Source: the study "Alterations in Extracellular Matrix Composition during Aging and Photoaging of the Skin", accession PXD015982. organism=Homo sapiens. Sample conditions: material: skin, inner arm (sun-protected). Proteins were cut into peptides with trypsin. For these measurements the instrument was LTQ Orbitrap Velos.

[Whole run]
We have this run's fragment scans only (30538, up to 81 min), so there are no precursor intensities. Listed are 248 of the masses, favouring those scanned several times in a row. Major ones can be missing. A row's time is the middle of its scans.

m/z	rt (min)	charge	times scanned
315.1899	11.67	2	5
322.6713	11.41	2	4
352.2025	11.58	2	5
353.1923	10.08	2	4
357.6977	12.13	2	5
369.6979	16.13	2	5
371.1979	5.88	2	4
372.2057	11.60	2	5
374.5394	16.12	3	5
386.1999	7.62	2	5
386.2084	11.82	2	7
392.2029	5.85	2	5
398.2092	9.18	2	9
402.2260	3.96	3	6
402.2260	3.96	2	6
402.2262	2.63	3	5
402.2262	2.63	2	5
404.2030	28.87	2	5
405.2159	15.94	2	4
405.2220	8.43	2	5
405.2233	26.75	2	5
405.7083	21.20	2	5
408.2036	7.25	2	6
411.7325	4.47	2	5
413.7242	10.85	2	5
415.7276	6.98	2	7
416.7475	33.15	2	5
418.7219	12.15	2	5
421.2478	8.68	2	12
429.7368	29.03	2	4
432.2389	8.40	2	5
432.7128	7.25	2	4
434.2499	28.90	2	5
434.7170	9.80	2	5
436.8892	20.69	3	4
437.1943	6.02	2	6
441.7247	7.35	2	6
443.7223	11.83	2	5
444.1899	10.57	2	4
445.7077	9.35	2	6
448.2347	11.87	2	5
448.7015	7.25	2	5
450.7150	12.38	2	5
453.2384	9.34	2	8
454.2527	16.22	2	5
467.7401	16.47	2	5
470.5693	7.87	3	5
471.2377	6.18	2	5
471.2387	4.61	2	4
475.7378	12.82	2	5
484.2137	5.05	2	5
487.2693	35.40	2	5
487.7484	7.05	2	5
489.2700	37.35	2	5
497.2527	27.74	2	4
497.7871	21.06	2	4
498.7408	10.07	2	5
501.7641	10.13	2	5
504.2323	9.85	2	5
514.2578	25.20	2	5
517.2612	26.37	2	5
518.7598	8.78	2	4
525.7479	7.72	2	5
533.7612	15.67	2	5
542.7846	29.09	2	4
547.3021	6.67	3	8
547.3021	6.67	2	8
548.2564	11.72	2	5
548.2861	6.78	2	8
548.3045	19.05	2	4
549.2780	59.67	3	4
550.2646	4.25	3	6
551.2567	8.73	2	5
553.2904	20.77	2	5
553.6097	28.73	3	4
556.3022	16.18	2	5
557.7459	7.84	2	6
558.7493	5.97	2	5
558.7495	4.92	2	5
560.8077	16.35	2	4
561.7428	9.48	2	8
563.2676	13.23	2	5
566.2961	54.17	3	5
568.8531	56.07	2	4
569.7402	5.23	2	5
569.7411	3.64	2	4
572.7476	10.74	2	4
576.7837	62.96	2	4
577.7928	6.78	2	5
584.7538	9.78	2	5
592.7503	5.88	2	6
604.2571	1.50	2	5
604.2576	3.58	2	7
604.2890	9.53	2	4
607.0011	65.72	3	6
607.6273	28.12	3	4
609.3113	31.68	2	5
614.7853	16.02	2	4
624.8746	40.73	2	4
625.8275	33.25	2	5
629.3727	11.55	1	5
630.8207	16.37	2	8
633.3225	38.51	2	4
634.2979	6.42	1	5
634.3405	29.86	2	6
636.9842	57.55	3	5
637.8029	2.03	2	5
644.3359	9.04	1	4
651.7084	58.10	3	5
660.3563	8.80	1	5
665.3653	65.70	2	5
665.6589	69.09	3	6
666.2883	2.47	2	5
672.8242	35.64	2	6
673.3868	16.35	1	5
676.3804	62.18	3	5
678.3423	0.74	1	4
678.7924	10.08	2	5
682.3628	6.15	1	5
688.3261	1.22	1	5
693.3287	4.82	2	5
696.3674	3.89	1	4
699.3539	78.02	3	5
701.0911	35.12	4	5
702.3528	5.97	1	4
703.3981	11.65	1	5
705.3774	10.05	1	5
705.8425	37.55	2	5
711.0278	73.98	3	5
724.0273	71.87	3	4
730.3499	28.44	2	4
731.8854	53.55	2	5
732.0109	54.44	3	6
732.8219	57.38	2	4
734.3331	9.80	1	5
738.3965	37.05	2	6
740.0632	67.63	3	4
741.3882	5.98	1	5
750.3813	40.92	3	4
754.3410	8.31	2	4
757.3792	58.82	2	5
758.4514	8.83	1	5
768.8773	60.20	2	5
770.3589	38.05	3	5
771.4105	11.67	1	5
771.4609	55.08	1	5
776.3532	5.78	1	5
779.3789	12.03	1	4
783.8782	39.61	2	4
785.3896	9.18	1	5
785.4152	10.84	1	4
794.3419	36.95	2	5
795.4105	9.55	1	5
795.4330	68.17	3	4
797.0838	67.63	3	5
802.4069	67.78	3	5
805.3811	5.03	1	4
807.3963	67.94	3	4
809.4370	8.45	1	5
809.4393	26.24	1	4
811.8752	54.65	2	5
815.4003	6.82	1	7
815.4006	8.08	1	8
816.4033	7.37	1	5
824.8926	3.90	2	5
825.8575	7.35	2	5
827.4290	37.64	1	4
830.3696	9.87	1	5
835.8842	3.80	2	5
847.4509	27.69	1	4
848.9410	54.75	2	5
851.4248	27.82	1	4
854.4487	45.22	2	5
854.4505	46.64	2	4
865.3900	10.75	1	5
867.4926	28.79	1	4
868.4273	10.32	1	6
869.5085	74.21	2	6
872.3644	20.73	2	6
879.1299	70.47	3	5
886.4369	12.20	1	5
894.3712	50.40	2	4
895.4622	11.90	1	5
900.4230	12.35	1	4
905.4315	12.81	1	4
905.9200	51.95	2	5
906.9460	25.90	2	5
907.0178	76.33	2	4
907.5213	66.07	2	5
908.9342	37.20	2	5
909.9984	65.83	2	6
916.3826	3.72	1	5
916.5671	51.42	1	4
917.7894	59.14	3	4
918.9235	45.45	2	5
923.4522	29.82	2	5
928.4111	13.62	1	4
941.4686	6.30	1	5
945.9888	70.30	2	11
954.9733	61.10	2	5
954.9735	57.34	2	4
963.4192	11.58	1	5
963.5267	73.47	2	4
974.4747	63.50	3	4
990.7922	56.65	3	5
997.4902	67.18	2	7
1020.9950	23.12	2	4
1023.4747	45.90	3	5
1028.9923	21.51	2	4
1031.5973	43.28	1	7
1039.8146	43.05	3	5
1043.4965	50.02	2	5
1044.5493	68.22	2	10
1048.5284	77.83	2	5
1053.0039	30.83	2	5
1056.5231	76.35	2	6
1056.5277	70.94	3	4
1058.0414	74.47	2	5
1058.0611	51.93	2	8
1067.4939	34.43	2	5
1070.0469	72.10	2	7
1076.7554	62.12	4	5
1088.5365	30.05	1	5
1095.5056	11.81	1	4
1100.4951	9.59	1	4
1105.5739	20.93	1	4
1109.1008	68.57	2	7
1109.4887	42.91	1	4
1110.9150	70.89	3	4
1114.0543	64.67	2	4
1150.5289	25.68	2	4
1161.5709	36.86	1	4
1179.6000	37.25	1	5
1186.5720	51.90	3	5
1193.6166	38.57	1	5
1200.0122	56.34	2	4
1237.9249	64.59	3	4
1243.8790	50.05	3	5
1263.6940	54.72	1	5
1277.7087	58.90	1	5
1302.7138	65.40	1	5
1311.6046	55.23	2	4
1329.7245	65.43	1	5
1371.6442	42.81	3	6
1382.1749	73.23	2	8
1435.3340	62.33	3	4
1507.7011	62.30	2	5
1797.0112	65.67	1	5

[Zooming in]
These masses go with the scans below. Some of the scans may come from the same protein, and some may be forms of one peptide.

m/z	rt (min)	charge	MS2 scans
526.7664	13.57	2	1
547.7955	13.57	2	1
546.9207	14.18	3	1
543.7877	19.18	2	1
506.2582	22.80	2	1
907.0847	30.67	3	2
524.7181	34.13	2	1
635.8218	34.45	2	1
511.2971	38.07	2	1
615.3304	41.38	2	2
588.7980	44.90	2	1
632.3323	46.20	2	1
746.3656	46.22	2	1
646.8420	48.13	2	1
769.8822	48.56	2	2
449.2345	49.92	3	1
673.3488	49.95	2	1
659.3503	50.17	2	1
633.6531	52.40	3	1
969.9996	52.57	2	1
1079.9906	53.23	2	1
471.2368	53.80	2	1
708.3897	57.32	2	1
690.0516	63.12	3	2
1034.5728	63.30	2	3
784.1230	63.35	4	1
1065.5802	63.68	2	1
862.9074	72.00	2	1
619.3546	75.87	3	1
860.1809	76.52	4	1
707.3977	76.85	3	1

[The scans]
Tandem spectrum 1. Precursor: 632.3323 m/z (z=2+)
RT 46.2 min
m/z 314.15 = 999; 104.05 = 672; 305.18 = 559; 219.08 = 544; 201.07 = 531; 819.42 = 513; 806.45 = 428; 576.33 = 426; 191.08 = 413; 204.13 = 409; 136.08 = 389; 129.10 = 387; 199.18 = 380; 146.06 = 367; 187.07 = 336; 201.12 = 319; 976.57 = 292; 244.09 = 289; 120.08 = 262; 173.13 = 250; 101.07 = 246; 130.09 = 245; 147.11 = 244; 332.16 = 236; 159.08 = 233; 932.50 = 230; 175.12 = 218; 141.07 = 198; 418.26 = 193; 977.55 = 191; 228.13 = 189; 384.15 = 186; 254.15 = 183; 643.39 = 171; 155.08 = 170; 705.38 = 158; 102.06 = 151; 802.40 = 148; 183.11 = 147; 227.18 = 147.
Explained peaks:
m/z 102.06: Imm-E
m/z 104.05: Imm-M
m/z 129.10: y1-H2O
m/z 130.09: y1-NH3
m/z 141.07: int GT-H2O
m/z 147.11: y1
m/z 159.08: int GT
m/z 173.13: int SL-CO
m/z 183.11: int SL-H2O
m/z 187.07: int EG
m/z 191.08: a2
m/z 199.18: int LI-CO
m/z 201.07: b2-H2O
m/z 201.12: int SL
m/z 204.13: y2
m/z 219.08: b2
m/z 227.18: int LI
m/z 228.13: int IN
m/z 244.09: int NE
m/z 305.18: y3
m/z 314.15: b3-H2O
m/z 332.16: b3
m/z 418.26: y4
m/z 576.33: y6
m/z 705.38: y7
m/z 802.40: y8-NH3
m/z 819.42: y8
m/z 932.50: y9
Likeliest peptide: MSLINEGTLTGK, 99%
Protein: Collagen alpha-5(VI) chain (COL6A5, A8TX70)

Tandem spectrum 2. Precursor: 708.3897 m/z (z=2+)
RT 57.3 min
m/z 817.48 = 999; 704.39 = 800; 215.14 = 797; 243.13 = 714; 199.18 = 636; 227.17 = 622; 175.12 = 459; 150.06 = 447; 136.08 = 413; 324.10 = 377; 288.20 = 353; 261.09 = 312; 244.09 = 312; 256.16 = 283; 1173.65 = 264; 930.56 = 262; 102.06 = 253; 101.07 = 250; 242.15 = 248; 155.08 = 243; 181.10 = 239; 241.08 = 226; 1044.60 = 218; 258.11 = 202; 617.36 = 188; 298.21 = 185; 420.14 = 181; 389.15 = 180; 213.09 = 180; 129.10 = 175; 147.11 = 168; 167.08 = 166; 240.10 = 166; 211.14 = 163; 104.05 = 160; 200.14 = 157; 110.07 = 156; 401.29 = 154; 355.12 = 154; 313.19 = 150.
Explained peaks:
m/z 102.06: Imm-E
m/z 175.12: y1
m/z 199.18: int IL-CO
m/z 215.14: a2
m/z 227.17: int IL
m/z 243.13: b2
m/z 244.09: int EN
m/z 288.20: y2
m/z 401.29: y3
m/z 617.36: y5
m/z 704.39: y6
m/z 817.48: y7
m/z 930.56: y8
m/z 1044.60: y9
m/z 1173.65: y10
Likeliest peptide: IEENILSSELLR, 99%
Protein: Desmoglein-3 (DSG3, P32926)

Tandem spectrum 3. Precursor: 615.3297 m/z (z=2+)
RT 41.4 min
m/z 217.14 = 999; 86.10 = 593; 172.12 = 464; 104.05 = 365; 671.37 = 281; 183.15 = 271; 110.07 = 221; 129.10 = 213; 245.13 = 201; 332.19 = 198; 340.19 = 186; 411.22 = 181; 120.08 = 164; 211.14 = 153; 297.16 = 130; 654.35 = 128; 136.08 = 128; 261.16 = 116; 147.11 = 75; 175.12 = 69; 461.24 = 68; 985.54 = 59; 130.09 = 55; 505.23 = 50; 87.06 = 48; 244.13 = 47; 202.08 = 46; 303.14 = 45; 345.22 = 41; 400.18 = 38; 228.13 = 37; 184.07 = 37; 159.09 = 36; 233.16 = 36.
Explained peaks:
m/z 86.10: Imm-L/I
m/z 87.06: Imm-N
m/z 104.05: Imm-M
m/z 129.10: y1-H2O
m/z 130.09: y1-NH3
m/z 147.11: y1
m/z 183.15: int LP-CO
m/z 184.07: int NS-H2O
m/z 202.08: int NS
m/z 211.14: int LP
m/z 217.14: a2
m/z 228.13: int IN
m/z 244.13: y2-NH3
m/z 245.13: b2
m/z 261.16: y2
m/z 332.19: y3
m/z 340.19: int PIE
m/z 411.22: int PIEA
m/z 461.24: y4
m/z 654.35: y6-NH3
m/z 671.37: y6
m/z 985.54: y9
Likeliest peptide: MINSLPIEANK, 99%
Protein: Collagen alpha-5(VI) chain (COL6A5, A8TX70)

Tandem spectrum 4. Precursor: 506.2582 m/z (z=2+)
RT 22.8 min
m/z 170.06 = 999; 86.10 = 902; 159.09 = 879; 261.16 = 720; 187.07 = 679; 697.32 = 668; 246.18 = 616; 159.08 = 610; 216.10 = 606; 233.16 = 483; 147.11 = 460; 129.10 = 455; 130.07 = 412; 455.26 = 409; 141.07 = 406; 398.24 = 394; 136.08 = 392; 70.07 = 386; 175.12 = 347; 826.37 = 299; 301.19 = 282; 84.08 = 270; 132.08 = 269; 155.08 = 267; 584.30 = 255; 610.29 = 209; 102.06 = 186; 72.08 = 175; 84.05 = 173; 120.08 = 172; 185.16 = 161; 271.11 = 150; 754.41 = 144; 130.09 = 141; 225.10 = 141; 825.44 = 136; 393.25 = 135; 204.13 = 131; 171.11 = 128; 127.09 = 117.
Explained peaks:
m/z 70.07: Imm-P
m/z 84.05: Imm-E-H2O
m/z 84.08: Imm-K-NH3
m/z 86.10: Imm-L/I
m/z 102.06: Imm-E
m/z 129.10: y1-H2O
m/z 130.09: y1-NH3
m/z 147.11: y1
m/z 159.08: a2
m/z 187.07: b2
m/z 204.13: y2
m/z 301.19: y3
m/z 398.24: y4
m/z 455.26: y5
m/z 584.30: y6
m/z 754.41: y8
m/z 825.44: y9
Likeliest peptide: GEAGLEGPPGK, 99%
Protein: Collagen alpha-1(V) chain (COL5A1, P20908)

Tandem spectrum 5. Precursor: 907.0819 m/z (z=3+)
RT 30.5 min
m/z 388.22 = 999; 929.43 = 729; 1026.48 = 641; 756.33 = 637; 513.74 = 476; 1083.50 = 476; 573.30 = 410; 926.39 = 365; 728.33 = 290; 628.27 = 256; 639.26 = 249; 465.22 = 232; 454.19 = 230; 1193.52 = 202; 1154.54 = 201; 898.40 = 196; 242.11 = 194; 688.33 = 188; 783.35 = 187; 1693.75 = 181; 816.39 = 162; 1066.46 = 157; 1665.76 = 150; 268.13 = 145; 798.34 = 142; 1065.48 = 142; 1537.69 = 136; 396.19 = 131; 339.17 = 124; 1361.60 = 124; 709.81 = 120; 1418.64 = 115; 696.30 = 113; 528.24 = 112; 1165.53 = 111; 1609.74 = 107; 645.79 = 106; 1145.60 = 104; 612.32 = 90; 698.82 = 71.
Explained peaks: none
Likeliest peptide: unassigned

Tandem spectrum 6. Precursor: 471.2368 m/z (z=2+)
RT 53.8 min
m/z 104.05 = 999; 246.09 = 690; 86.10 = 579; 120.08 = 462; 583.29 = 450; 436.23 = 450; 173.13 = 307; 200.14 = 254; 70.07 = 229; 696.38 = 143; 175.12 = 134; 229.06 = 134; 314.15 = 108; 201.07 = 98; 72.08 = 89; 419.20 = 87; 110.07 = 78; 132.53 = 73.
Explained peaks:
m/z 86.10: Imm-L/I
m/z 104.05: Imm-M
m/z 120.08: Imm-F
m/z 175.12: y1
m/z 229.06: b2-NH3
m/z 246.09: b2
m/z 419.20: y4-NH3
m/z 436.23: y4
m/z 583.29: y5
m/z 696.38: y6
Likeliest peptide: MNIFGGFR, 99%
Protein: Mitochondrial adenyl nucleotide antiporter SLC25A24 (SLC25A24, Q6NUK1)

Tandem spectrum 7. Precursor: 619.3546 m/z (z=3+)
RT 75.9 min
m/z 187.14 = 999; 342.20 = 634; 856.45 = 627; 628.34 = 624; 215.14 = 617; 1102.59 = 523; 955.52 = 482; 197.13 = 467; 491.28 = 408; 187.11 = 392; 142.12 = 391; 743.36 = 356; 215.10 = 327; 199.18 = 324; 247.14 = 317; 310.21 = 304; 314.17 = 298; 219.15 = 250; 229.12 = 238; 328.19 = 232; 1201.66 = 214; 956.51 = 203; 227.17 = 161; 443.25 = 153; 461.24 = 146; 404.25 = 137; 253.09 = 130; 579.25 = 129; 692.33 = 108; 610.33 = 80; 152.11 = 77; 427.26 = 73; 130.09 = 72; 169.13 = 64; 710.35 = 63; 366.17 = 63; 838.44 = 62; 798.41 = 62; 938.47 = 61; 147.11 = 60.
Explained peaks:
m/z 130.09: y1-NH3
m/z 147.11: y1
m/z 187.11: int DV-CO
m/z 187.14: a2
m/z 197.13: b2-H2O
m/z 199.18: int LL-CO
m/z 215.10: int DV
m/z 215.14: b2
m/z 219.15: int VF-CO
m/z 227.17: int LL
m/z 229.12: int LD
m/z 247.14: int VF
m/z 253.09: int DH
m/z 310.21: b3-H2O
m/z 314.17: int DVV
m/z 328.19: int LDV
m/z 342.20: int LLD
m/z 366.17: int LDH
m/z 404.25: y4
m/z 427.26: int LDVV
m/z 443.25: int TLLD
m/z 461.24: int DVVF
m/z 491.28: y5
m/z 610.33: y6-H2O
m/z 628.34: y6
m/z 743.36: y7
m/z 838.44: y8-H2O
m/z 856.45: y8
m/z 955.52: y9
m/z 1102.59: y10
m/z 1201.66: y11
Likeliest peptide: ITLLDVVFVLDHSGSIK, 99%
Protein: Collagen alpha-5(VI) chain (COL6A5, A8TX70)

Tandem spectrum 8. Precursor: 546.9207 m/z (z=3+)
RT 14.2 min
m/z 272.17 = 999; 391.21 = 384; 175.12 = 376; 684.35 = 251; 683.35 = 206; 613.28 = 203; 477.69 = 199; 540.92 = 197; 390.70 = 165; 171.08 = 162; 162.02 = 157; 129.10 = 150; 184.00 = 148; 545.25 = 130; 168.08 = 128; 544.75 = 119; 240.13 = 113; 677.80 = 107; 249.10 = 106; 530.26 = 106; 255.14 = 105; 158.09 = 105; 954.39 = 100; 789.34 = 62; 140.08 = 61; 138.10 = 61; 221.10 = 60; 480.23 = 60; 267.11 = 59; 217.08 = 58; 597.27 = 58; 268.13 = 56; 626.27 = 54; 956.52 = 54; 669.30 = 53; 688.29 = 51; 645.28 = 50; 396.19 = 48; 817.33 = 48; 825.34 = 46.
Explained peaks:
m/z 158.09: a2
m/z 168.08: b2-H2O
m/z 175.12: y1
m/z 249.10: int EH-H2O
m/z 255.14: y2-NH3
m/z 267.11: int EH
m/z 268.13: b3-NH3
m/z 272.17: y2
m/z 396.19: b4-H2O
m/z 480.23: y8++
m/z 530.26: y4
m/z 540.92: prec-H2O+++
m/z 544.75: y9++
m/z 545.25: y9++ M+1
m/z 613.28: y10++
m/z 645.28: y5
m/z 677.80: y11++
Likeliest peptide: QGVEHEASRDEEPR, 99%
Protein: Ly6/PLAUR domain-containing protein 3 (LYPD3, O95274)

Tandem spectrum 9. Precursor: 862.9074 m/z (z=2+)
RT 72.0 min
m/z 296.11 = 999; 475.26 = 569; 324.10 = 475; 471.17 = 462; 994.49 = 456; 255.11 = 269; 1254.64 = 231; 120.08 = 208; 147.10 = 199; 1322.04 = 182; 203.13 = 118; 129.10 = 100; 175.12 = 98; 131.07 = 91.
Explained peaks:
m/z 120.08: Imm-F
m/z 175.12: y1
m/z 296.11: a2
m/z 324.10: b2
m/z 471.17: b3
m/z 475.26: y4
m/z 994.49: y9
m/z 1254.64: y11
Likeliest peptide: C(cam)YFFLSAFVDTAQR, 90%
Protein: Bleomycin hydrolase (BLMH, Q13867)

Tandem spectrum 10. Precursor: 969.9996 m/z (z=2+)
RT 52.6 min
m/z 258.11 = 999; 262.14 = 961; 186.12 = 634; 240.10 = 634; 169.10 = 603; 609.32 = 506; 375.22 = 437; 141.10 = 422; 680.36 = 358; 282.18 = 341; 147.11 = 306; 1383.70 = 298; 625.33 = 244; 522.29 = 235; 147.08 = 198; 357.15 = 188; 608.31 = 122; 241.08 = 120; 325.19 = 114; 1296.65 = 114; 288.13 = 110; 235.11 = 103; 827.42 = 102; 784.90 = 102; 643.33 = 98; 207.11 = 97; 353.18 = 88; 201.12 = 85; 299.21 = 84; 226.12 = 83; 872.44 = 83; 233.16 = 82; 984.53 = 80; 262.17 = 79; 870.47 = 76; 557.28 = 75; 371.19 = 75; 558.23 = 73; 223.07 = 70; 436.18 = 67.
Explained peaks:
m/z 147.11: y1
m/z 201.12: int SL
m/z 207.11: int SF-CO
m/z 235.11: int SF
m/z 240.10: b2-H2O
m/z 241.08: b2-NH3
m/z 258.11: b2
m/z 262.14: y2
m/z 299.21: int IK(cam)
m/z 353.18: b3-H2O
m/z 357.15: int NNQ
m/z 371.19: b3
m/z 375.22: y3
m/z 522.29: y4
m/z 609.32: y5
m/z 625.33: b5-H2O
m/z 643.33: b5
m/z 680.36: y6
m/z 784.90: y13++
m/z 827.42: y7
m/z 870.47: b7
m/z 1296.65: y11
m/z 1383.70: y12
Likeliest peptide: EQIK(cam)SLNNQFASFIDK, 90%
Protein: Keratin, type II cytoskeletal 1 (KRT1, P04264) (or a close relative)

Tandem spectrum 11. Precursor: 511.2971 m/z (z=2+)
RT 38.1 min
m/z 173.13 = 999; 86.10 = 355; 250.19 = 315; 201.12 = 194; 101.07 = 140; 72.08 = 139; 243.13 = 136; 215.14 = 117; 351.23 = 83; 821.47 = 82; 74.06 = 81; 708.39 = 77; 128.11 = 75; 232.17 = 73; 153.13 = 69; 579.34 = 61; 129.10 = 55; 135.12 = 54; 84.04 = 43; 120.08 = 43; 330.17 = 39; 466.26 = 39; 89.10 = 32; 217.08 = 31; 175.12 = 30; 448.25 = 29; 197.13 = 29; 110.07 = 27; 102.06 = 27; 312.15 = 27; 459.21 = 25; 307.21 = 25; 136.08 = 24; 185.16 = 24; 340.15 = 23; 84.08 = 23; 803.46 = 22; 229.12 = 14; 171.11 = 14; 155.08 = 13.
Explained peaks:
m/z 72.08: Imm-V
m/z 74.06: a1
m/z 84.04: Imm-E-H2O
m/z 86.10: Imm-L/I
m/z 102.06: Imm-E
m/z 135.12: y1-H2O
m/z 153.13: y1
m/z 173.13: a2
m/z 201.12: b2
m/z 215.14: int LE-CO
m/z 217.08: int DT
m/z 229.12: int ID
m/z 232.17: y2-H2O
m/z 243.13: int LE
m/z 250.19: y2
m/z 312.15: int IDT-H2O
m/z 330.17: int IDT
m/z 351.23: y3
m/z 448.25: y4-H2O
m/z 459.21: int EIDT
m/z 466.26: y4
m/z 579.34: y5
m/z 708.39: y6
m/z 803.46: y7-H2O
m/z 821.47: y7
Likeliest peptide: TVLEIDTPK(+6), 99%
Protein: Collagen alpha-1(V) chain (COL5A1, P20908)

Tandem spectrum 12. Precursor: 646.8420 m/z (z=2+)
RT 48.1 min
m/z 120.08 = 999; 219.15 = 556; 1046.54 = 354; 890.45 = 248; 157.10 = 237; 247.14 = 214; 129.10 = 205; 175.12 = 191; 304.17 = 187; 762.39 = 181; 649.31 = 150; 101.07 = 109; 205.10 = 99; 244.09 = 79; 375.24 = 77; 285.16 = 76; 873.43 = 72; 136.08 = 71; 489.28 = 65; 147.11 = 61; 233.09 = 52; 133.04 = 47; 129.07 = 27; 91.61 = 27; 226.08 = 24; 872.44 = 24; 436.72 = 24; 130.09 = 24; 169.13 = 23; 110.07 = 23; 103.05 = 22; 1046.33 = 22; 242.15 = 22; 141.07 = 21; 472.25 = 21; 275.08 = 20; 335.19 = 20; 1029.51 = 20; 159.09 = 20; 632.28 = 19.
Explained peaks:
m/z 101.07: Imm-Q
m/z 120.08: Imm-F
m/z 129.10: int VG-CO
m/z 133.04: Imm-C(cam)
m/z 157.10: int VG
m/z 175.12: y1
m/z 219.15: a2
m/z 242.15: int QL
m/z 247.14: b2
m/z 275.08: int C(cam)N
m/z 285.16: int GVQ
m/z 304.17: b3
m/z 375.24: y3
m/z 436.72: y7-H2O++
m/z 472.25: y4-NH3
m/z 489.28: y4
m/z 632.28: y5-NH3
m/z 649.31: y5
m/z 762.39: y6
m/z 872.44: y7-H2O
m/z 873.43: y7-NH3
m/z 890.45: y7
m/z 1029.51: y9-NH3
m/z 1046.54: y9
Likeliest peptide: FVGVQLC(cam)NSLR, 99%
Protein: Target of Nesh-SH3 (ABI3BP, Q7Z7G0)

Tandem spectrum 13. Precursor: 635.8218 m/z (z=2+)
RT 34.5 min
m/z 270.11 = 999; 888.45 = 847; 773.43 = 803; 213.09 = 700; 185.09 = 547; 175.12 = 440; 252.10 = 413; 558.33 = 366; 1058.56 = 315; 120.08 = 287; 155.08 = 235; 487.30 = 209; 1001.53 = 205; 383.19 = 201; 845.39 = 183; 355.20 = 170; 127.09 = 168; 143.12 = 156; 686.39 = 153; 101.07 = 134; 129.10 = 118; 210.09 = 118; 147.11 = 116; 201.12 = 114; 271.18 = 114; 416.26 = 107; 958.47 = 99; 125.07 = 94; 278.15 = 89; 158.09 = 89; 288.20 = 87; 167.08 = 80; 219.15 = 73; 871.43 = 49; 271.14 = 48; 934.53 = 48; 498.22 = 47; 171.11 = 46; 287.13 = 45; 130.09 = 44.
Explained peaks:
m/z 101.07: Imm-Q
m/z 127.09: int PG-CO
m/z 143.12: int GL-CO
m/z 155.08: int PG
m/z 158.09: y1-NH3
m/z 171.11: int GL
m/z 175.12: y1
m/z 185.09: a2
m/z 213.09: b2
m/z 252.10: b3-H2O
m/z 270.11: b3
m/z 271.14: int QAA
m/z 271.18: y2-NH3
m/z 287.13: int SQA
m/z 288.20: y2
m/z 355.20: a4
m/z 383.19: b4
m/z 416.26: y3
m/z 487.30: y4
m/z 498.22: b5
m/z 558.33: y5
m/z 686.39: y6
m/z 773.43: y7
m/z 871.43: y8-NH3
m/z 888.45: y8
m/z 1001.53: y9
m/z 1058.56: y10
Likeliest peptide: DPGLDSQAAQLR, 99%
Protein: Envoplakin (EVPL, Q92817)

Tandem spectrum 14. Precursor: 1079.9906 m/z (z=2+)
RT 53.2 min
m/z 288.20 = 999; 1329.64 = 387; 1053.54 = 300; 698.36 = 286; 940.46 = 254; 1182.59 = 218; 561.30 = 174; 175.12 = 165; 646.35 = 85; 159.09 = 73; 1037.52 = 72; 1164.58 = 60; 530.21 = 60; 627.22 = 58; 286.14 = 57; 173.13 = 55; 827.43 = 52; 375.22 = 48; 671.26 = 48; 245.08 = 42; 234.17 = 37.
Explained peaks:
m/z 159.09: Imm-W
m/z 175.12: y1
m/z 245.08: int DE
m/z 286.14: b3
m/z 288.20: y2
m/z 530.21: b5
m/z 561.30: y5
m/z 627.22: b6-NH3
m/z 698.36: y6
m/z 940.46: y8
m/z 1053.54: y9
m/z 1164.58: y10-H2O
m/z 1182.59: y10
m/z 1329.64: y11
Likeliest peptide: LGDEDNWFEINQHTGDLR, 99%
Protein: Desmocollin-1 (DSC1, Q08554)

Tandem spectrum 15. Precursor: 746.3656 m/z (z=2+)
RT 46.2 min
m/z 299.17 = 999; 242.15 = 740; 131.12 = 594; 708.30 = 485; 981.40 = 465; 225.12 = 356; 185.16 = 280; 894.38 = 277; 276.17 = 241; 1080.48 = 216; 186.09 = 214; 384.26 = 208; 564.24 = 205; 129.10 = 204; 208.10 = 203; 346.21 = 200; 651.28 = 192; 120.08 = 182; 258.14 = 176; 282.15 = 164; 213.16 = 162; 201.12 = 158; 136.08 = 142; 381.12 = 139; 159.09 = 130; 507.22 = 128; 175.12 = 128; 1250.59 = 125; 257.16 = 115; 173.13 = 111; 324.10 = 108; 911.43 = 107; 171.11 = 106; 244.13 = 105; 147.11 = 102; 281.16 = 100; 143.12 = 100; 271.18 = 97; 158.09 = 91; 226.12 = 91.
Explained peaks:
m/z 129.10: y1-H2O
m/z 143.12: int GI-CO
m/z 147.11: y1
m/z 158.09: int QG-CO
m/z 159.09: Imm-W
m/z 171.11: int GI
m/z 185.16: int IV-CO
m/z 186.09: int QG
m/z 213.16: int IV
m/z 225.12: b2-NH3
m/z 242.15: b2
m/z 258.14: y2-H2O
m/z 271.18: a3
m/z 281.16: b3-H2O
m/z 282.15: b3-NH3
m/z 299.17: b3
m/z 507.22: y4
m/z 564.24: y5
m/z 651.28: y6
m/z 708.30: y7
m/z 894.38: y8
m/z 981.40: y9
m/z 1080.48: y10
m/z 1250.59: y12
Likeliest peptide: LQGIVSWGSGC(cam)AQ(deam)K, 65%
Protein: Serine protease 1 (PRSS1, P00760, Bos taurus), a common contaminant, if the peptide is right

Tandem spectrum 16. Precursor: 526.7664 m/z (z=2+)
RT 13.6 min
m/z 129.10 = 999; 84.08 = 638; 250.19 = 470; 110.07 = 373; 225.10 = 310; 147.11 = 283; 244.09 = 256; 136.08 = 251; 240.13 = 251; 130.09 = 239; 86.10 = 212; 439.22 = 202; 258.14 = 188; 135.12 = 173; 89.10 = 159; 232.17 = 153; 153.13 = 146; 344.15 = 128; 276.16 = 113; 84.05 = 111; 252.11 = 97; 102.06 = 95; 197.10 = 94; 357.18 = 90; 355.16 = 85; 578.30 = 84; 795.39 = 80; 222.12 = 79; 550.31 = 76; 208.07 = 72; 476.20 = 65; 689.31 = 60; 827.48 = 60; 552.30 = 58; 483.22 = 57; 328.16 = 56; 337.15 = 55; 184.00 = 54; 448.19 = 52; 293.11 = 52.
Explained peaks:
m/z 84.05: Imm-E-H2O
m/z 84.08: Imm-K-NH3
m/z 86.10: Imm-L/I
m/z 102.06: a1
m/z 129.10: y1-H2O
m/z 130.09: y1-NH3
m/z 136.08: Imm-Y
m/z 147.11: y1
m/z 240.13: b2-H2O
m/z 258.14: b2
m/z 276.16: y2
m/z 355.16: b3-H2O
m/z 357.18: int DQI
m/z 439.22: y3
m/z 483.22: b4-H2O
m/z 552.30: y4
m/z 795.39: y6
Likeliest peptide: EKDQIYEK, 99%
Protein: Envoplakin (EVPL, Q92817)

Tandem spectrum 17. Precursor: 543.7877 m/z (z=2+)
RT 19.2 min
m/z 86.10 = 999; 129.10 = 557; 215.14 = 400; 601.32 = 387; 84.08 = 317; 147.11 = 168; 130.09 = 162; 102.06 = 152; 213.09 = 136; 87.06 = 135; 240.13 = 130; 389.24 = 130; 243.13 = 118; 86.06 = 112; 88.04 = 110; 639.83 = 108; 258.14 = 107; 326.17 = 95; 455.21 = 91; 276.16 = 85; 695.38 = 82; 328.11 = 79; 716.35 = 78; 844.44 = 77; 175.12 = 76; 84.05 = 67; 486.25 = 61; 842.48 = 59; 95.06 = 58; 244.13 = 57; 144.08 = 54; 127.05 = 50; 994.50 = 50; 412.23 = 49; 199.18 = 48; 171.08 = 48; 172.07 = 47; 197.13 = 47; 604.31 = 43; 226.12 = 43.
Explained peaks:
m/z 84.05: Imm-E-H2O
m/z 84.08: Imm-K-NH3
m/z 86.10: Imm-L/I
m/z 88.04: Imm-D
m/z 102.06: Imm-E
m/z 129.10: y1-H2O
m/z 130.09: y1-NH3
m/z 147.11: y1
m/z 213.09: int DP
m/z 215.14: a2
m/z 243.13: b2
m/z 244.13: int KD
m/z 258.14: y2-H2O
m/z 276.16: y2
m/z 326.17: int PDL
m/z 328.11: int DPD
m/z 389.24: y3
m/z 455.21: int PDLE
m/z 486.25: b4
m/z 601.32: y5
m/z 844.44: y7
Likeliest peptide: LEKDPDLEK, 99%
Protein: Envoplakin (EVPL, Q92817)

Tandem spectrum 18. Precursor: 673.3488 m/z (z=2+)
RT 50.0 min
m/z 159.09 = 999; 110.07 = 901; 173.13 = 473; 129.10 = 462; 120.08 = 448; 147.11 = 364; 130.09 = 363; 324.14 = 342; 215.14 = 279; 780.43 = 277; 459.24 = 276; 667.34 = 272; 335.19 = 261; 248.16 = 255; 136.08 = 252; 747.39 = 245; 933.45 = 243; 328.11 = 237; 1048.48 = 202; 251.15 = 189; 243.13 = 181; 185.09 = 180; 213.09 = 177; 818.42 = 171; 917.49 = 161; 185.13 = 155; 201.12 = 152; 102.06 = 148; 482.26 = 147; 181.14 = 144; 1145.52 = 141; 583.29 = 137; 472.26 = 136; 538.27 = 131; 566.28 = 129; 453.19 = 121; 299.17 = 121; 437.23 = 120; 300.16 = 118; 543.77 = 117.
Explained peaks:
m/z 102.06: Imm-E
m/z 110.07: Imm-H
m/z 120.08: Imm-F
m/z 129.10: y1-H2O
m/z 130.09: y1-NH3
m/z 147.11: y1
m/z 159.09: Imm-W
m/z 215.14: a2
m/z 243.13: b2
m/z 248.16: y2
m/z 251.15: int HL
m/z 299.17: int LNA
m/z 324.14: int WH
m/z 335.19: y3
m/z 437.23: int WHL
m/z 453.19: int EWH
m/z 459.24: y8++
m/z 482.26: y4
m/z 538.27: a4
m/z 543.77: y9-NH3++
m/z 566.28: b4
m/z 667.34: y6
m/z 780.43: y7
m/z 917.49: y8
Likeliest peptide: IEWHLNAFSTK, 99%
Protein: Collagen alpha-1(XIV) chain (COL14A1, Q05707)

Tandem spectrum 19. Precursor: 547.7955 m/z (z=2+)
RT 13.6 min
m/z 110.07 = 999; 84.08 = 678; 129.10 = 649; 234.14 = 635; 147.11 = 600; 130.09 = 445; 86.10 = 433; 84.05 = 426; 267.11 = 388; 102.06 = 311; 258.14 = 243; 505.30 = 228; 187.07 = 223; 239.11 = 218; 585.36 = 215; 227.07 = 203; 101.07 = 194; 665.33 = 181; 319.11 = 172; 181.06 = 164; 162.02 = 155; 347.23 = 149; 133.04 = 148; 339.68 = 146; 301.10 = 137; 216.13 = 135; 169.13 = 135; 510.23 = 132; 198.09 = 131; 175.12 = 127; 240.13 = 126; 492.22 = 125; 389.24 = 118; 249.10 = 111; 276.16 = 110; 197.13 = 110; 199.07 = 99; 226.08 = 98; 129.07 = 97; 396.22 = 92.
Explained peaks:
m/z 84.05: Imm-E-H2O
m/z 84.08: Imm-K-NH3
m/z 86.10: Imm-L/I
m/z 102.06: Imm-E
m/z 110.07: Imm-H
m/z 129.10: y1-H2O
m/z 130.09: y1-NH3
m/z 147.11: y1
m/z 169.13: int PV-CO
m/z 197.13: int PV
m/z 239.11: a2
m/z 249.10: b2-H2O
m/z 258.14: y2-H2O
m/z 267.11: b2
m/z 276.16: y2
m/z 389.24: y3
m/z 492.22: b4-H2O
m/z 510.23: b4
m/z 585.36: y5
Likeliest peptide: HEKDPVLEK, 99%
Protein: Envoplakin (EVPL, Q92817)

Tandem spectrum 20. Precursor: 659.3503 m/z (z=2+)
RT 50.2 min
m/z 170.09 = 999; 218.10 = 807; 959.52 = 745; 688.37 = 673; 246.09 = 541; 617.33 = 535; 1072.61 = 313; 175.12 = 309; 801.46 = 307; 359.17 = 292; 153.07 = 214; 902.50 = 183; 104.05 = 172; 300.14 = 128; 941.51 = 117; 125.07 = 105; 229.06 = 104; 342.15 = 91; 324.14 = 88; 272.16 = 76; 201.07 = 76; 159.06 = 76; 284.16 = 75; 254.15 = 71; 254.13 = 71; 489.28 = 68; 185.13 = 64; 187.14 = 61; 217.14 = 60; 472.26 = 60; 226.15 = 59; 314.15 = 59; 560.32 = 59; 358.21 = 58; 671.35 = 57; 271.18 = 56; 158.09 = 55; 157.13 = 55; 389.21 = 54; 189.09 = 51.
Explained peaks:
m/z 104.05: Imm-M
m/z 157.13: int LA-CO
m/z 158.09: y1-NH3
m/z 175.12: y1
m/z 185.13: int LA
m/z 218.10: a2
m/z 229.06: b2-NH3
m/z 246.09: b2
m/z 271.18: y2-NH3
m/z 272.16: int LGT
m/z 342.15: b3-NH3
m/z 358.21: y3-NH3
m/z 359.17: b3
m/z 489.28: y4
m/z 560.32: y5
m/z 617.33: y6
m/z 671.35: y7-NH3
m/z 688.37: y7
m/z 801.46: y8
m/z 902.50: y9
m/z 941.51: y10-H2O
m/z 959.52: y10
m/z 1072.61: y11
Likeliest peptide: NMLGTLAGANSLR, 99%
Protein: Plakophilin-1 (PKP1, Q13835)

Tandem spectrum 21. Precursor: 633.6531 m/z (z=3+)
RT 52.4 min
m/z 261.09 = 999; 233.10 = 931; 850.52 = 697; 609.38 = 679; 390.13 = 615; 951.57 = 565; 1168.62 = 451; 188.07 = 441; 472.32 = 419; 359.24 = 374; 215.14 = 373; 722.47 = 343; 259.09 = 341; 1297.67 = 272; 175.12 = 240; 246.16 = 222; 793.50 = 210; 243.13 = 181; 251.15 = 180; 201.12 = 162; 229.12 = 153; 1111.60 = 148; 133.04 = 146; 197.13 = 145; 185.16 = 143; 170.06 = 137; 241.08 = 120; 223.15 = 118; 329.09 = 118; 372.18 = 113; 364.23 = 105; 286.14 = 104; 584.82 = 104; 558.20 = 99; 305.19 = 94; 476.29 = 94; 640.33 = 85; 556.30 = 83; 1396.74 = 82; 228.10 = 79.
Explained peaks:
m/z 133.04: Imm-C(cam)
m/z 175.12: y1
m/z 201.12: int VE-CO
m/z 215.14: int EI-CO
m/z 223.15: int LH-CO
m/z 229.12: int VE
m/z 233.10: a2
m/z 241.08: int EE-H2O
m/z 243.13: int EI
m/z 246.16: y2
m/z 251.15: int LH
m/z 259.09: int EE
m/z 261.09: b2
m/z 286.14: int VEG
m/z 305.19: y5++
m/z 359.24: y3
m/z 364.23: int LHI
m/z 372.18: int EEI
m/z 390.13: b3
m/z 472.32: y4
m/z 476.29: y9++
m/z 556.30: y10++
m/z 584.82: y11++
m/z 609.38: y5
m/z 640.33: y12-H2O++
m/z 722.47: y6
m/z 793.50: y7
m/z 850.52: y8
m/z 951.57: y9
m/z 1111.60: y10
m/z 1168.62: y11
m/z 1297.67: y12
m/z 1396.74: y13
Likeliest peptide: MEEIVEGC(cam)TGALHILAR, 99%
Protein: Junction plakoglobin (JUP, P14923) (or a close relative)

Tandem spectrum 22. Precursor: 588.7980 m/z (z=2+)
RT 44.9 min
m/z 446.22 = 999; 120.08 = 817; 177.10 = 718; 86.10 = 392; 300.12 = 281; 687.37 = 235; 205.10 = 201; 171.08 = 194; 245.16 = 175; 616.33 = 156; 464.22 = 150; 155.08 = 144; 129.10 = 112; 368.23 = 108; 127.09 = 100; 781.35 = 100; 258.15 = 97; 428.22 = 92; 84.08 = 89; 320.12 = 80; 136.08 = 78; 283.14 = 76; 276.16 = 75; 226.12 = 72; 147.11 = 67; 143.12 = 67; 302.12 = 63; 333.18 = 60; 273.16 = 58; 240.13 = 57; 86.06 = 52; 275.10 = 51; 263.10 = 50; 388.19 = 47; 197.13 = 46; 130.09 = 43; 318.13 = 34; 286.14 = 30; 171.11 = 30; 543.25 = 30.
Explained peaks:
m/z 84.08: Imm-K-NH3
m/z 86.10: Imm-L/I
m/z 120.08: Imm-F
m/z 129.10: y1-H2O
m/z 130.09: y1-NH3
m/z 143.12: int GL-CO
m/z 147.11: y1
m/z 171.08: int P(ox)G
m/z 171.11: int GL
m/z 177.10: a2
m/z 205.10: b2
m/z 258.15: y2-H2O
m/z 263.10: int FD
m/z 276.16: y2
m/z 286.14: int DGL
m/z 300.12: int P(ox)GE
m/z 302.12: b3-H2O
m/z 320.12: b3
m/z 333.18: y3
m/z 428.22: y4-H2O
m/z 446.22: y4
m/z 543.25: b6-H2O
m/z 616.33: y6
m/z 687.37: y7
Likeliest peptide: GFDGLAGLP(ox)GEK, 90%
Protein: Collagen alpha-1(V) chain (COL5A1, P20908)

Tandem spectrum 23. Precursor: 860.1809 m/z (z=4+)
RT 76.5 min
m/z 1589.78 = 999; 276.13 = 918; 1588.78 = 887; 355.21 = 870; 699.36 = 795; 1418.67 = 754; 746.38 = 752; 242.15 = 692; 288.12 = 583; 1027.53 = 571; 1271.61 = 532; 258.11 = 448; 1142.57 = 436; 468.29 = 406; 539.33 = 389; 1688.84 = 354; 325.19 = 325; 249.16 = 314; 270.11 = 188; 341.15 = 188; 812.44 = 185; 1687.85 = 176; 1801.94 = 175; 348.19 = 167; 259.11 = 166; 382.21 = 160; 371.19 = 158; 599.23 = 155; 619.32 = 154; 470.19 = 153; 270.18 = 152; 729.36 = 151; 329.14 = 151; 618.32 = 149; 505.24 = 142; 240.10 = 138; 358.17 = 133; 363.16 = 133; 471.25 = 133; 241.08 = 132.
Explained peaks:
m/z 240.10: int QE-H2O
m/z 242.15: int LQ
m/z 258.11: int QE
m/z 259.11: b2-NH3
m/z 270.11: int EAS-H2O
m/z 270.18: int LVG
m/z 276.13: b2
m/z 288.12: int EAS
m/z 329.14: int QEA
m/z 348.19: int AYL
m/z 355.21: y3
m/z 358.17: int QSAA
m/z 363.16: b3
m/z 371.19: int LQE
m/z 468.29: y4
m/z 505.24: b5
m/z 539.33: y5
m/z 618.32: b6
m/z 699.36: y6
m/z 729.36: b8-NH3
m/z 746.38: b8
m/z 812.44: y7
m/z 1027.53: y9
m/z 1142.57: y10
m/z 1271.61: y11
m/z 1418.67: y12
m/z 1588.78: y14
m/z 1589.78: y14 M+1
m/z 1687.85: y15
Likeliest peptide: FQSAAIGALQEASEAYLVGLFEDTNLC(cam)AIHAK, 99%
Protein: Histone H3.3 (H3-3A, P84243)

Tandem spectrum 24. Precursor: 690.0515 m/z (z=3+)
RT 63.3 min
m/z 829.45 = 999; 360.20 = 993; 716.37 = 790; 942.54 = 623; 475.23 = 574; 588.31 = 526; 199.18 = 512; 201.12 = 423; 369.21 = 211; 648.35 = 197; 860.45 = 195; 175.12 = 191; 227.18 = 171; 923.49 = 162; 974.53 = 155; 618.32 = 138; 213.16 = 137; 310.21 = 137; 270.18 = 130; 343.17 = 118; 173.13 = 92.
Explained peaks:
m/z 173.13: int TV-CO
m/z 175.12: y1
m/z 199.18: a2
m/z 201.12: int TV
m/z 227.18: b2
m/z 310.21: b3-H2O
m/z 343.17: y3-NH3
m/z 360.20: y3
m/z 475.23: y4
m/z 588.31: y5
m/z 716.37: y6
m/z 829.45: y7
m/z 942.54: y8
Likeliest peptide: ILTATVDNANILLQIDNAR, 90%
Protein: Keratin, type I cytoskeletal 17 (KRT17, Q04695) (or a close relative)

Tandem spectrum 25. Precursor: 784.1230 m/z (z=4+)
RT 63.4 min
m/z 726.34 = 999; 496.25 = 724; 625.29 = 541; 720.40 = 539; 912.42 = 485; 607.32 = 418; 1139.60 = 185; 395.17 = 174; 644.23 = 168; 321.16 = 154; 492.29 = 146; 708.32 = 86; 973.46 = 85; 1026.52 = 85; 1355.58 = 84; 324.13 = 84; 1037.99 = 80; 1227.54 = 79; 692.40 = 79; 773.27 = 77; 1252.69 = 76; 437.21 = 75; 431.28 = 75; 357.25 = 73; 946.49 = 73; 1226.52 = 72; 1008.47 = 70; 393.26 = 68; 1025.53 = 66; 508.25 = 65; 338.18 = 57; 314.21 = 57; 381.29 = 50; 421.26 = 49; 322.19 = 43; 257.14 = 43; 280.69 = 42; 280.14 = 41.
Explained peaks:
m/z 280.14: int AHA
m/z 321.16: y2-NH3
m/z 322.19: int LAH
m/z 324.13: int HAD
m/z 338.18: y2
m/z 393.26: a4
m/z 395.17: int AHAD
m/z 421.26: b4
m/z 437.21: int HADI
m/z 492.29: b5
m/z 496.25: y4
m/z 607.32: b6
m/z 625.29: y5
m/z 692.40: a7
m/z 708.32: y6-H2O
m/z 720.40: b7
m/z 726.34: y6
m/z 912.42: y7
m/z 946.49: b9
m/z 973.46: b18++
m/z 1037.99: b19++
Likeliest peptide: VLAHADIPELGSVHFDEDEFWTEGTYR, 90%
Protein: Matrix metalloproteinase-19 (MMP19, Q99542)

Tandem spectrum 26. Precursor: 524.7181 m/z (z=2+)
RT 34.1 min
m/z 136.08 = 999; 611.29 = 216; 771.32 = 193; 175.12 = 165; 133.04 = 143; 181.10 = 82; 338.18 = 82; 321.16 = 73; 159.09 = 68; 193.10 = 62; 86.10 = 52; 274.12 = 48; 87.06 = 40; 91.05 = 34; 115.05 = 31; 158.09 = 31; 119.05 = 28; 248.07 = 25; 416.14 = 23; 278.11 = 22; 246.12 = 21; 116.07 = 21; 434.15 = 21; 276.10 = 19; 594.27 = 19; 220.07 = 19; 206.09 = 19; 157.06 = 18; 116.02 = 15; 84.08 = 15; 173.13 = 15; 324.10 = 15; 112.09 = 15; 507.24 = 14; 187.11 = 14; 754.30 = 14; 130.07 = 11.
Explained peaks:
m/z 87.06: a2
m/z 112.09: Imm-R-NH3
m/z 115.05: b2
m/z 133.04: Imm-C(cam)
m/z 136.08: Imm-Y
m/z 158.09: y1-NH3
m/z 159.09: Imm-W
m/z 175.12: y1
m/z 220.07: int C(cam)S-CO
m/z 246.12: int SW-CO
m/z 248.07: int C(cam)S
m/z 274.12: int SW
m/z 278.11: b3
m/z 321.16: y2-NH3
m/z 324.10: int YC(cam)
m/z 338.18: y2
m/z 416.14: int C(cam)SW-H2O
m/z 434.15: int C(cam)SW
m/z 507.24: y3-NH3
m/z 594.27: y4-NH3
m/z 611.29: y4
m/z 754.30: y5-NH3
m/z 771.32: y5
Likeliest peptide: GGYC(cam)SWYR, 99%
Protein: Metalloproteinase inhibitor 3 (TIMP3, P35625)

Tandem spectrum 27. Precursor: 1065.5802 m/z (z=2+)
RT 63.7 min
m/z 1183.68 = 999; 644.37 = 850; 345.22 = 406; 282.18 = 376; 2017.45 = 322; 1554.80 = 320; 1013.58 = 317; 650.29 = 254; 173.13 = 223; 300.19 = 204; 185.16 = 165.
Explained peaks:
m/z 185.16: a2
m/z 282.18: b3-H2O
m/z 300.19: b3
m/z 345.22: y3
m/z 644.37: y6
m/z 1013.58: y9
m/z 1183.68: y11
m/z 1554.80: y14
Likeliest peptide: LVSIYNEQGIQQIGLELGR, 90%
Protein: Collagen alpha-1(V) chain (COL5A1, P20908)

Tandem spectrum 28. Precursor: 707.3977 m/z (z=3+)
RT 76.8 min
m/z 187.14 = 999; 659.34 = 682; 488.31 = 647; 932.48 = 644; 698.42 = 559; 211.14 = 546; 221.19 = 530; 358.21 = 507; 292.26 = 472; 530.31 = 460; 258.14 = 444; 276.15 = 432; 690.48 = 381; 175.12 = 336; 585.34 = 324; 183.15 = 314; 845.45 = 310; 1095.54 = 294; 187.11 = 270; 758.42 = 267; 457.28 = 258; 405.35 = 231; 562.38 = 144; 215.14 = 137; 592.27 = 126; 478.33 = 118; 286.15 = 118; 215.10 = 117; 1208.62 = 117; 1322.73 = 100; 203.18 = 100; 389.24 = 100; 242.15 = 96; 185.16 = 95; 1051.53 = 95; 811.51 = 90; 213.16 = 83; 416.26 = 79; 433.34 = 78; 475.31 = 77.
Explained peaks:
m/z 175.12: y1
m/z 187.14: a2
m/z 215.14: b2
m/z 286.15: y2-NH3
m/z 358.21: int PLF
m/z 416.26: y3
m/z 457.28: int PLFV
m/z 530.31: y4
m/z 585.34: int PLFVQ
m/z 659.34: y5
m/z 698.42: int PLFVQL
m/z 758.42: y6
m/z 845.45: y7
m/z 932.48: y8
m/z 1095.54: y9
m/z 1208.62: y10
Likeliest peptide: TIPLFVQLLYSSVENIQR, 99%
Protein: Junction plakoglobin (JUP, P14923)

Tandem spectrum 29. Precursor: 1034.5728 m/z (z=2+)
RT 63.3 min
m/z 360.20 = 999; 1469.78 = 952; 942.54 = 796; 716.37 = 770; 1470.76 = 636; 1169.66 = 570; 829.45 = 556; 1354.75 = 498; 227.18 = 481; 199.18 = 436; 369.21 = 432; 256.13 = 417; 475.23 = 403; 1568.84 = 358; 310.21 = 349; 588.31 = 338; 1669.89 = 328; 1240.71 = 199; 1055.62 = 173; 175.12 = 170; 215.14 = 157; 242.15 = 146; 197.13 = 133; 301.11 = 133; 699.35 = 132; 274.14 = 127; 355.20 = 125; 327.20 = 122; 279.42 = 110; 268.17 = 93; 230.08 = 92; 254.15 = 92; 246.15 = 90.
The same neutral mass as scan 24, in a different charge state and at about the same time. The peaks in common include that scan's b2, y1, y3, y4, y5, y6, y7 and y8.
Explained peaks:
m/z 175.12: y1
m/z 197.13: int LT-H2O
m/z 199.18: a2
m/z 215.14: int LT
m/z 227.18: b2
m/z 230.08: int DN
m/z 242.15: int LQ
m/z 246.15: y2
m/z 256.13: int TAT-H2O
m/z 274.14: int TAT
m/z 301.11: int DNA
m/z 310.21: b3-H2O
m/z 360.20: y3
m/z 475.23: y4
m/z 588.31: y5
m/z 699.35: y6-NH3
m/z 716.37: y6
m/z 829.45: y7
m/z 942.54: y8
m/z 1055.62: y9
m/z 1169.66: y10
m/z 1240.71: y11
m/z 1354.75: y12
m/z 1469.78: y13
m/z 1568.84: y14
m/z 1669.89: y15
Likeliest peptide: ILTATVDNANILLQIDNAR, 99%
Protein: Keratin, type I cytoskeletal 17 (KRT17, Q04695) (or a close relative)

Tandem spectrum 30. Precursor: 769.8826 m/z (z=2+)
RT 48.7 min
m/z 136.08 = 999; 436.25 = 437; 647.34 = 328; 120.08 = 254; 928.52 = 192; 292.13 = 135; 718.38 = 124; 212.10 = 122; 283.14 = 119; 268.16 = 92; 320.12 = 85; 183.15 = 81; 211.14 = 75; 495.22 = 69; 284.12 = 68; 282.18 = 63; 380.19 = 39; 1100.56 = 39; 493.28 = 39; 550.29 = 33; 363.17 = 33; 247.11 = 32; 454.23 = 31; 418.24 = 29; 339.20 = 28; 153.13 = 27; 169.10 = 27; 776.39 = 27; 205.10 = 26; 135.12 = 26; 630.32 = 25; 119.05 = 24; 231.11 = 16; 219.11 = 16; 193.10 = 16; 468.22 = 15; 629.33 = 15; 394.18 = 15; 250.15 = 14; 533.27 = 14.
Explained peaks:
m/z 120.08: Imm-F
m/z 135.12: y1-H2O
m/z 136.08: Imm-Y
m/z 153.13: y1
m/z 169.10: int AP
m/z 183.15: int PL-CO
m/z 205.10: int FG
m/z 211.14: int PL
m/z 212.10: int PN
m/z 250.15: y2-H2O
m/z 268.16: y2
m/z 282.18: int PLA
m/z 284.12: int PAD
m/z 292.13: b3
m/z 320.12: int FGD
m/z 339.20: y3
m/z 380.19: int APNP
m/z 418.24: y4-H2O
m/z 436.25: y4
m/z 493.28: int PLAPN
m/z 495.22: int PNPAD
m/z 533.27: y5-NH3
m/z 550.29: y5
m/z 629.33: y6-H2O
m/z 630.32: y6-NH3
m/z 647.34: y6
m/z 718.38: y7
m/z 928.52: y9
m/z 1100.56: y11
Likeliest peptide: AGYFGDPLAPNPADK(+6), 99%
Protein: Laminin subunit gamma-2 (LAMC2, Q13753)

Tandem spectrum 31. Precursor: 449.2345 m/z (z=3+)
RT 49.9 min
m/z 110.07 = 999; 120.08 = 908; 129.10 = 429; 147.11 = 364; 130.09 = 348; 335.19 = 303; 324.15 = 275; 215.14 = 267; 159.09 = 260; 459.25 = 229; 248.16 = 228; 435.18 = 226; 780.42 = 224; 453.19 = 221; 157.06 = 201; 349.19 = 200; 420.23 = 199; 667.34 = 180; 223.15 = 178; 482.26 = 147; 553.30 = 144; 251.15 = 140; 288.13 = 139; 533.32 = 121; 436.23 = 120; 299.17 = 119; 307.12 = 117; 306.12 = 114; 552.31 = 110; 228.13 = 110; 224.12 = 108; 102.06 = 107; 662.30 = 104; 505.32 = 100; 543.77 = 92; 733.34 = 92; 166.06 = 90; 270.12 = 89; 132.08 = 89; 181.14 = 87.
Same neutral mass as scan 18, in a different charge state and at about the same time. Shared peaks include that scan's y1, y2, y3, y4, y6, y7 and y8++.
Explained peaks:
m/z 102.06: Imm-E
m/z 110.07: Imm-H
m/z 120.08: Imm-F
m/z 129.10: y1-H2O
m/z 130.09: y1-NH3
m/z 147.11: y1
m/z 215.14: a2
m/z 223.15: int HL-CO
m/z 228.13: int LN
m/z 248.16: y2
m/z 251.15: int HL
m/z 299.17: int LNA
m/z 324.15: int WH
m/z 335.19: y3
m/z 435.18: int EWH-H2O
m/z 436.23: int HLNA
m/z 453.19: int EWH
m/z 459.25: y8++
m/z 482.26: y4
m/z 543.77: y9-NH3++
m/z 553.30: y5
m/z 667.34: y6
m/z 780.42: y7
Likeliest peptide: IEWHLNAFSTK, 99%
Protein: Collagen alpha-1(XIV) chain (COL14A1, Q05707)

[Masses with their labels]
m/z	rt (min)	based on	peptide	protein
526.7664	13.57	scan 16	EKDQIYEK	EVPL
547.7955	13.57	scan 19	HEKDPVLEK	EVPL
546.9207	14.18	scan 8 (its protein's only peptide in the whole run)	QGVEHEASRDEEPR	LYPD3 (rests on one peptide)
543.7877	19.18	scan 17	LEKDPDLEK	EVPL
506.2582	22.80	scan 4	GEAGLEGPPGK	COL5A1
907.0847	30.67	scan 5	unassigned	-
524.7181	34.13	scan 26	GGYC(cam)SWYR	TIMP3
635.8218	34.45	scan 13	DPGLDSQAAQLR	EVPL
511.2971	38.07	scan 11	TVLEIDTPK(+6)	COL5A1
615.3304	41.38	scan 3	MINSLPIEANK	COL6A5
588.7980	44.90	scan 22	GFDGLAGLP(ox)GEK	COL5A1
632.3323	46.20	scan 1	MSLINEGTLTGK	COL6A5
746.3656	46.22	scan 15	LQGIVSWGSGC(cam)AQ(deam)K (uncertain)	PRSS1 of Bos taurus, a contaminant, if the peptide is right
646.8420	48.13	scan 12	FVGVQLC(cam)NSLR	ABI3BP
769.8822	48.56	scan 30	AGYFGDPLAPNPADK(+6)	LAMC2
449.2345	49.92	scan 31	IEWHLNAFSTK	COL14A1
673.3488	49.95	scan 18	IEWHLNAFSTK	COL14A1
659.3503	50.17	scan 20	NMLGTLAGANSLR	PKP1
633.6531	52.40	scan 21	MEEIVEGC(cam)TGALHILAR	JUP (or a close relative)
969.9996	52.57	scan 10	EQIK(cam)SLNNQFASFIDK	KRT1 (or a close relative)
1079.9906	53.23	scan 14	LGDEDNWFEINQHTGDLR	DSC1
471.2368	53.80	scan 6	MNIFGGFR	SLC25A24
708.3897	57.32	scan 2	IEENILSSELLR	DSG3
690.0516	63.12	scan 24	ILTATVDNANILLQIDNAR	KRT17 (or a close relative)
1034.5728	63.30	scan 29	ILTATVDNANILLQIDNAR	KRT17 (or a close relative)
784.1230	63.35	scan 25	VLAHADIPELGSVHFDEDEFWTEGTYR	MMP19
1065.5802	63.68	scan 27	LVSIYNEQGIQQIGLELGR	COL5A1
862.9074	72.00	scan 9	C(cam)YFFLSAFVDTAQR	BLMH
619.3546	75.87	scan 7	ITLLDVVFVLDHSGSIK	COL6A5
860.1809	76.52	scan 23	FQSAAIGALQEASEAYLVGLFEDTNLC(cam)AIHAK	H3-3A
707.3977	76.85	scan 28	TIPLFVQLLYSSVENIQR	JUP

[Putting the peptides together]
- Scans 1, 3 and 7: 3 peptides of Collagen alpha-5(VI) chain (COL6A5, A8TX70). These scans cover residues 56-66, 698-709 and 810-826 of its 2615 residues.
- Scans 4, 11, 22 and 27: 4 peptides of Collagen alpha-1(V) chain (COL5A1, P20908). These scans cover residues 116-134, 631-642, 1411-1421 and 1798-1806 of its 1838 residues.
- Scans 13, 16, 17 and 19: 4 peptides of Envoplakin (EVPL, Q92817). These scans cover residues 1025-1036, 1320-1328, 1468-1476 and 1648-1655 of its 2033 residues.
- Scans 21 and 28: 2 peptides of Junction plakoglobin (JUP, P14923). These scans cover residues 556-572 and 585-602 of its 745 residues. 1 of the peptides could also come from a close relative.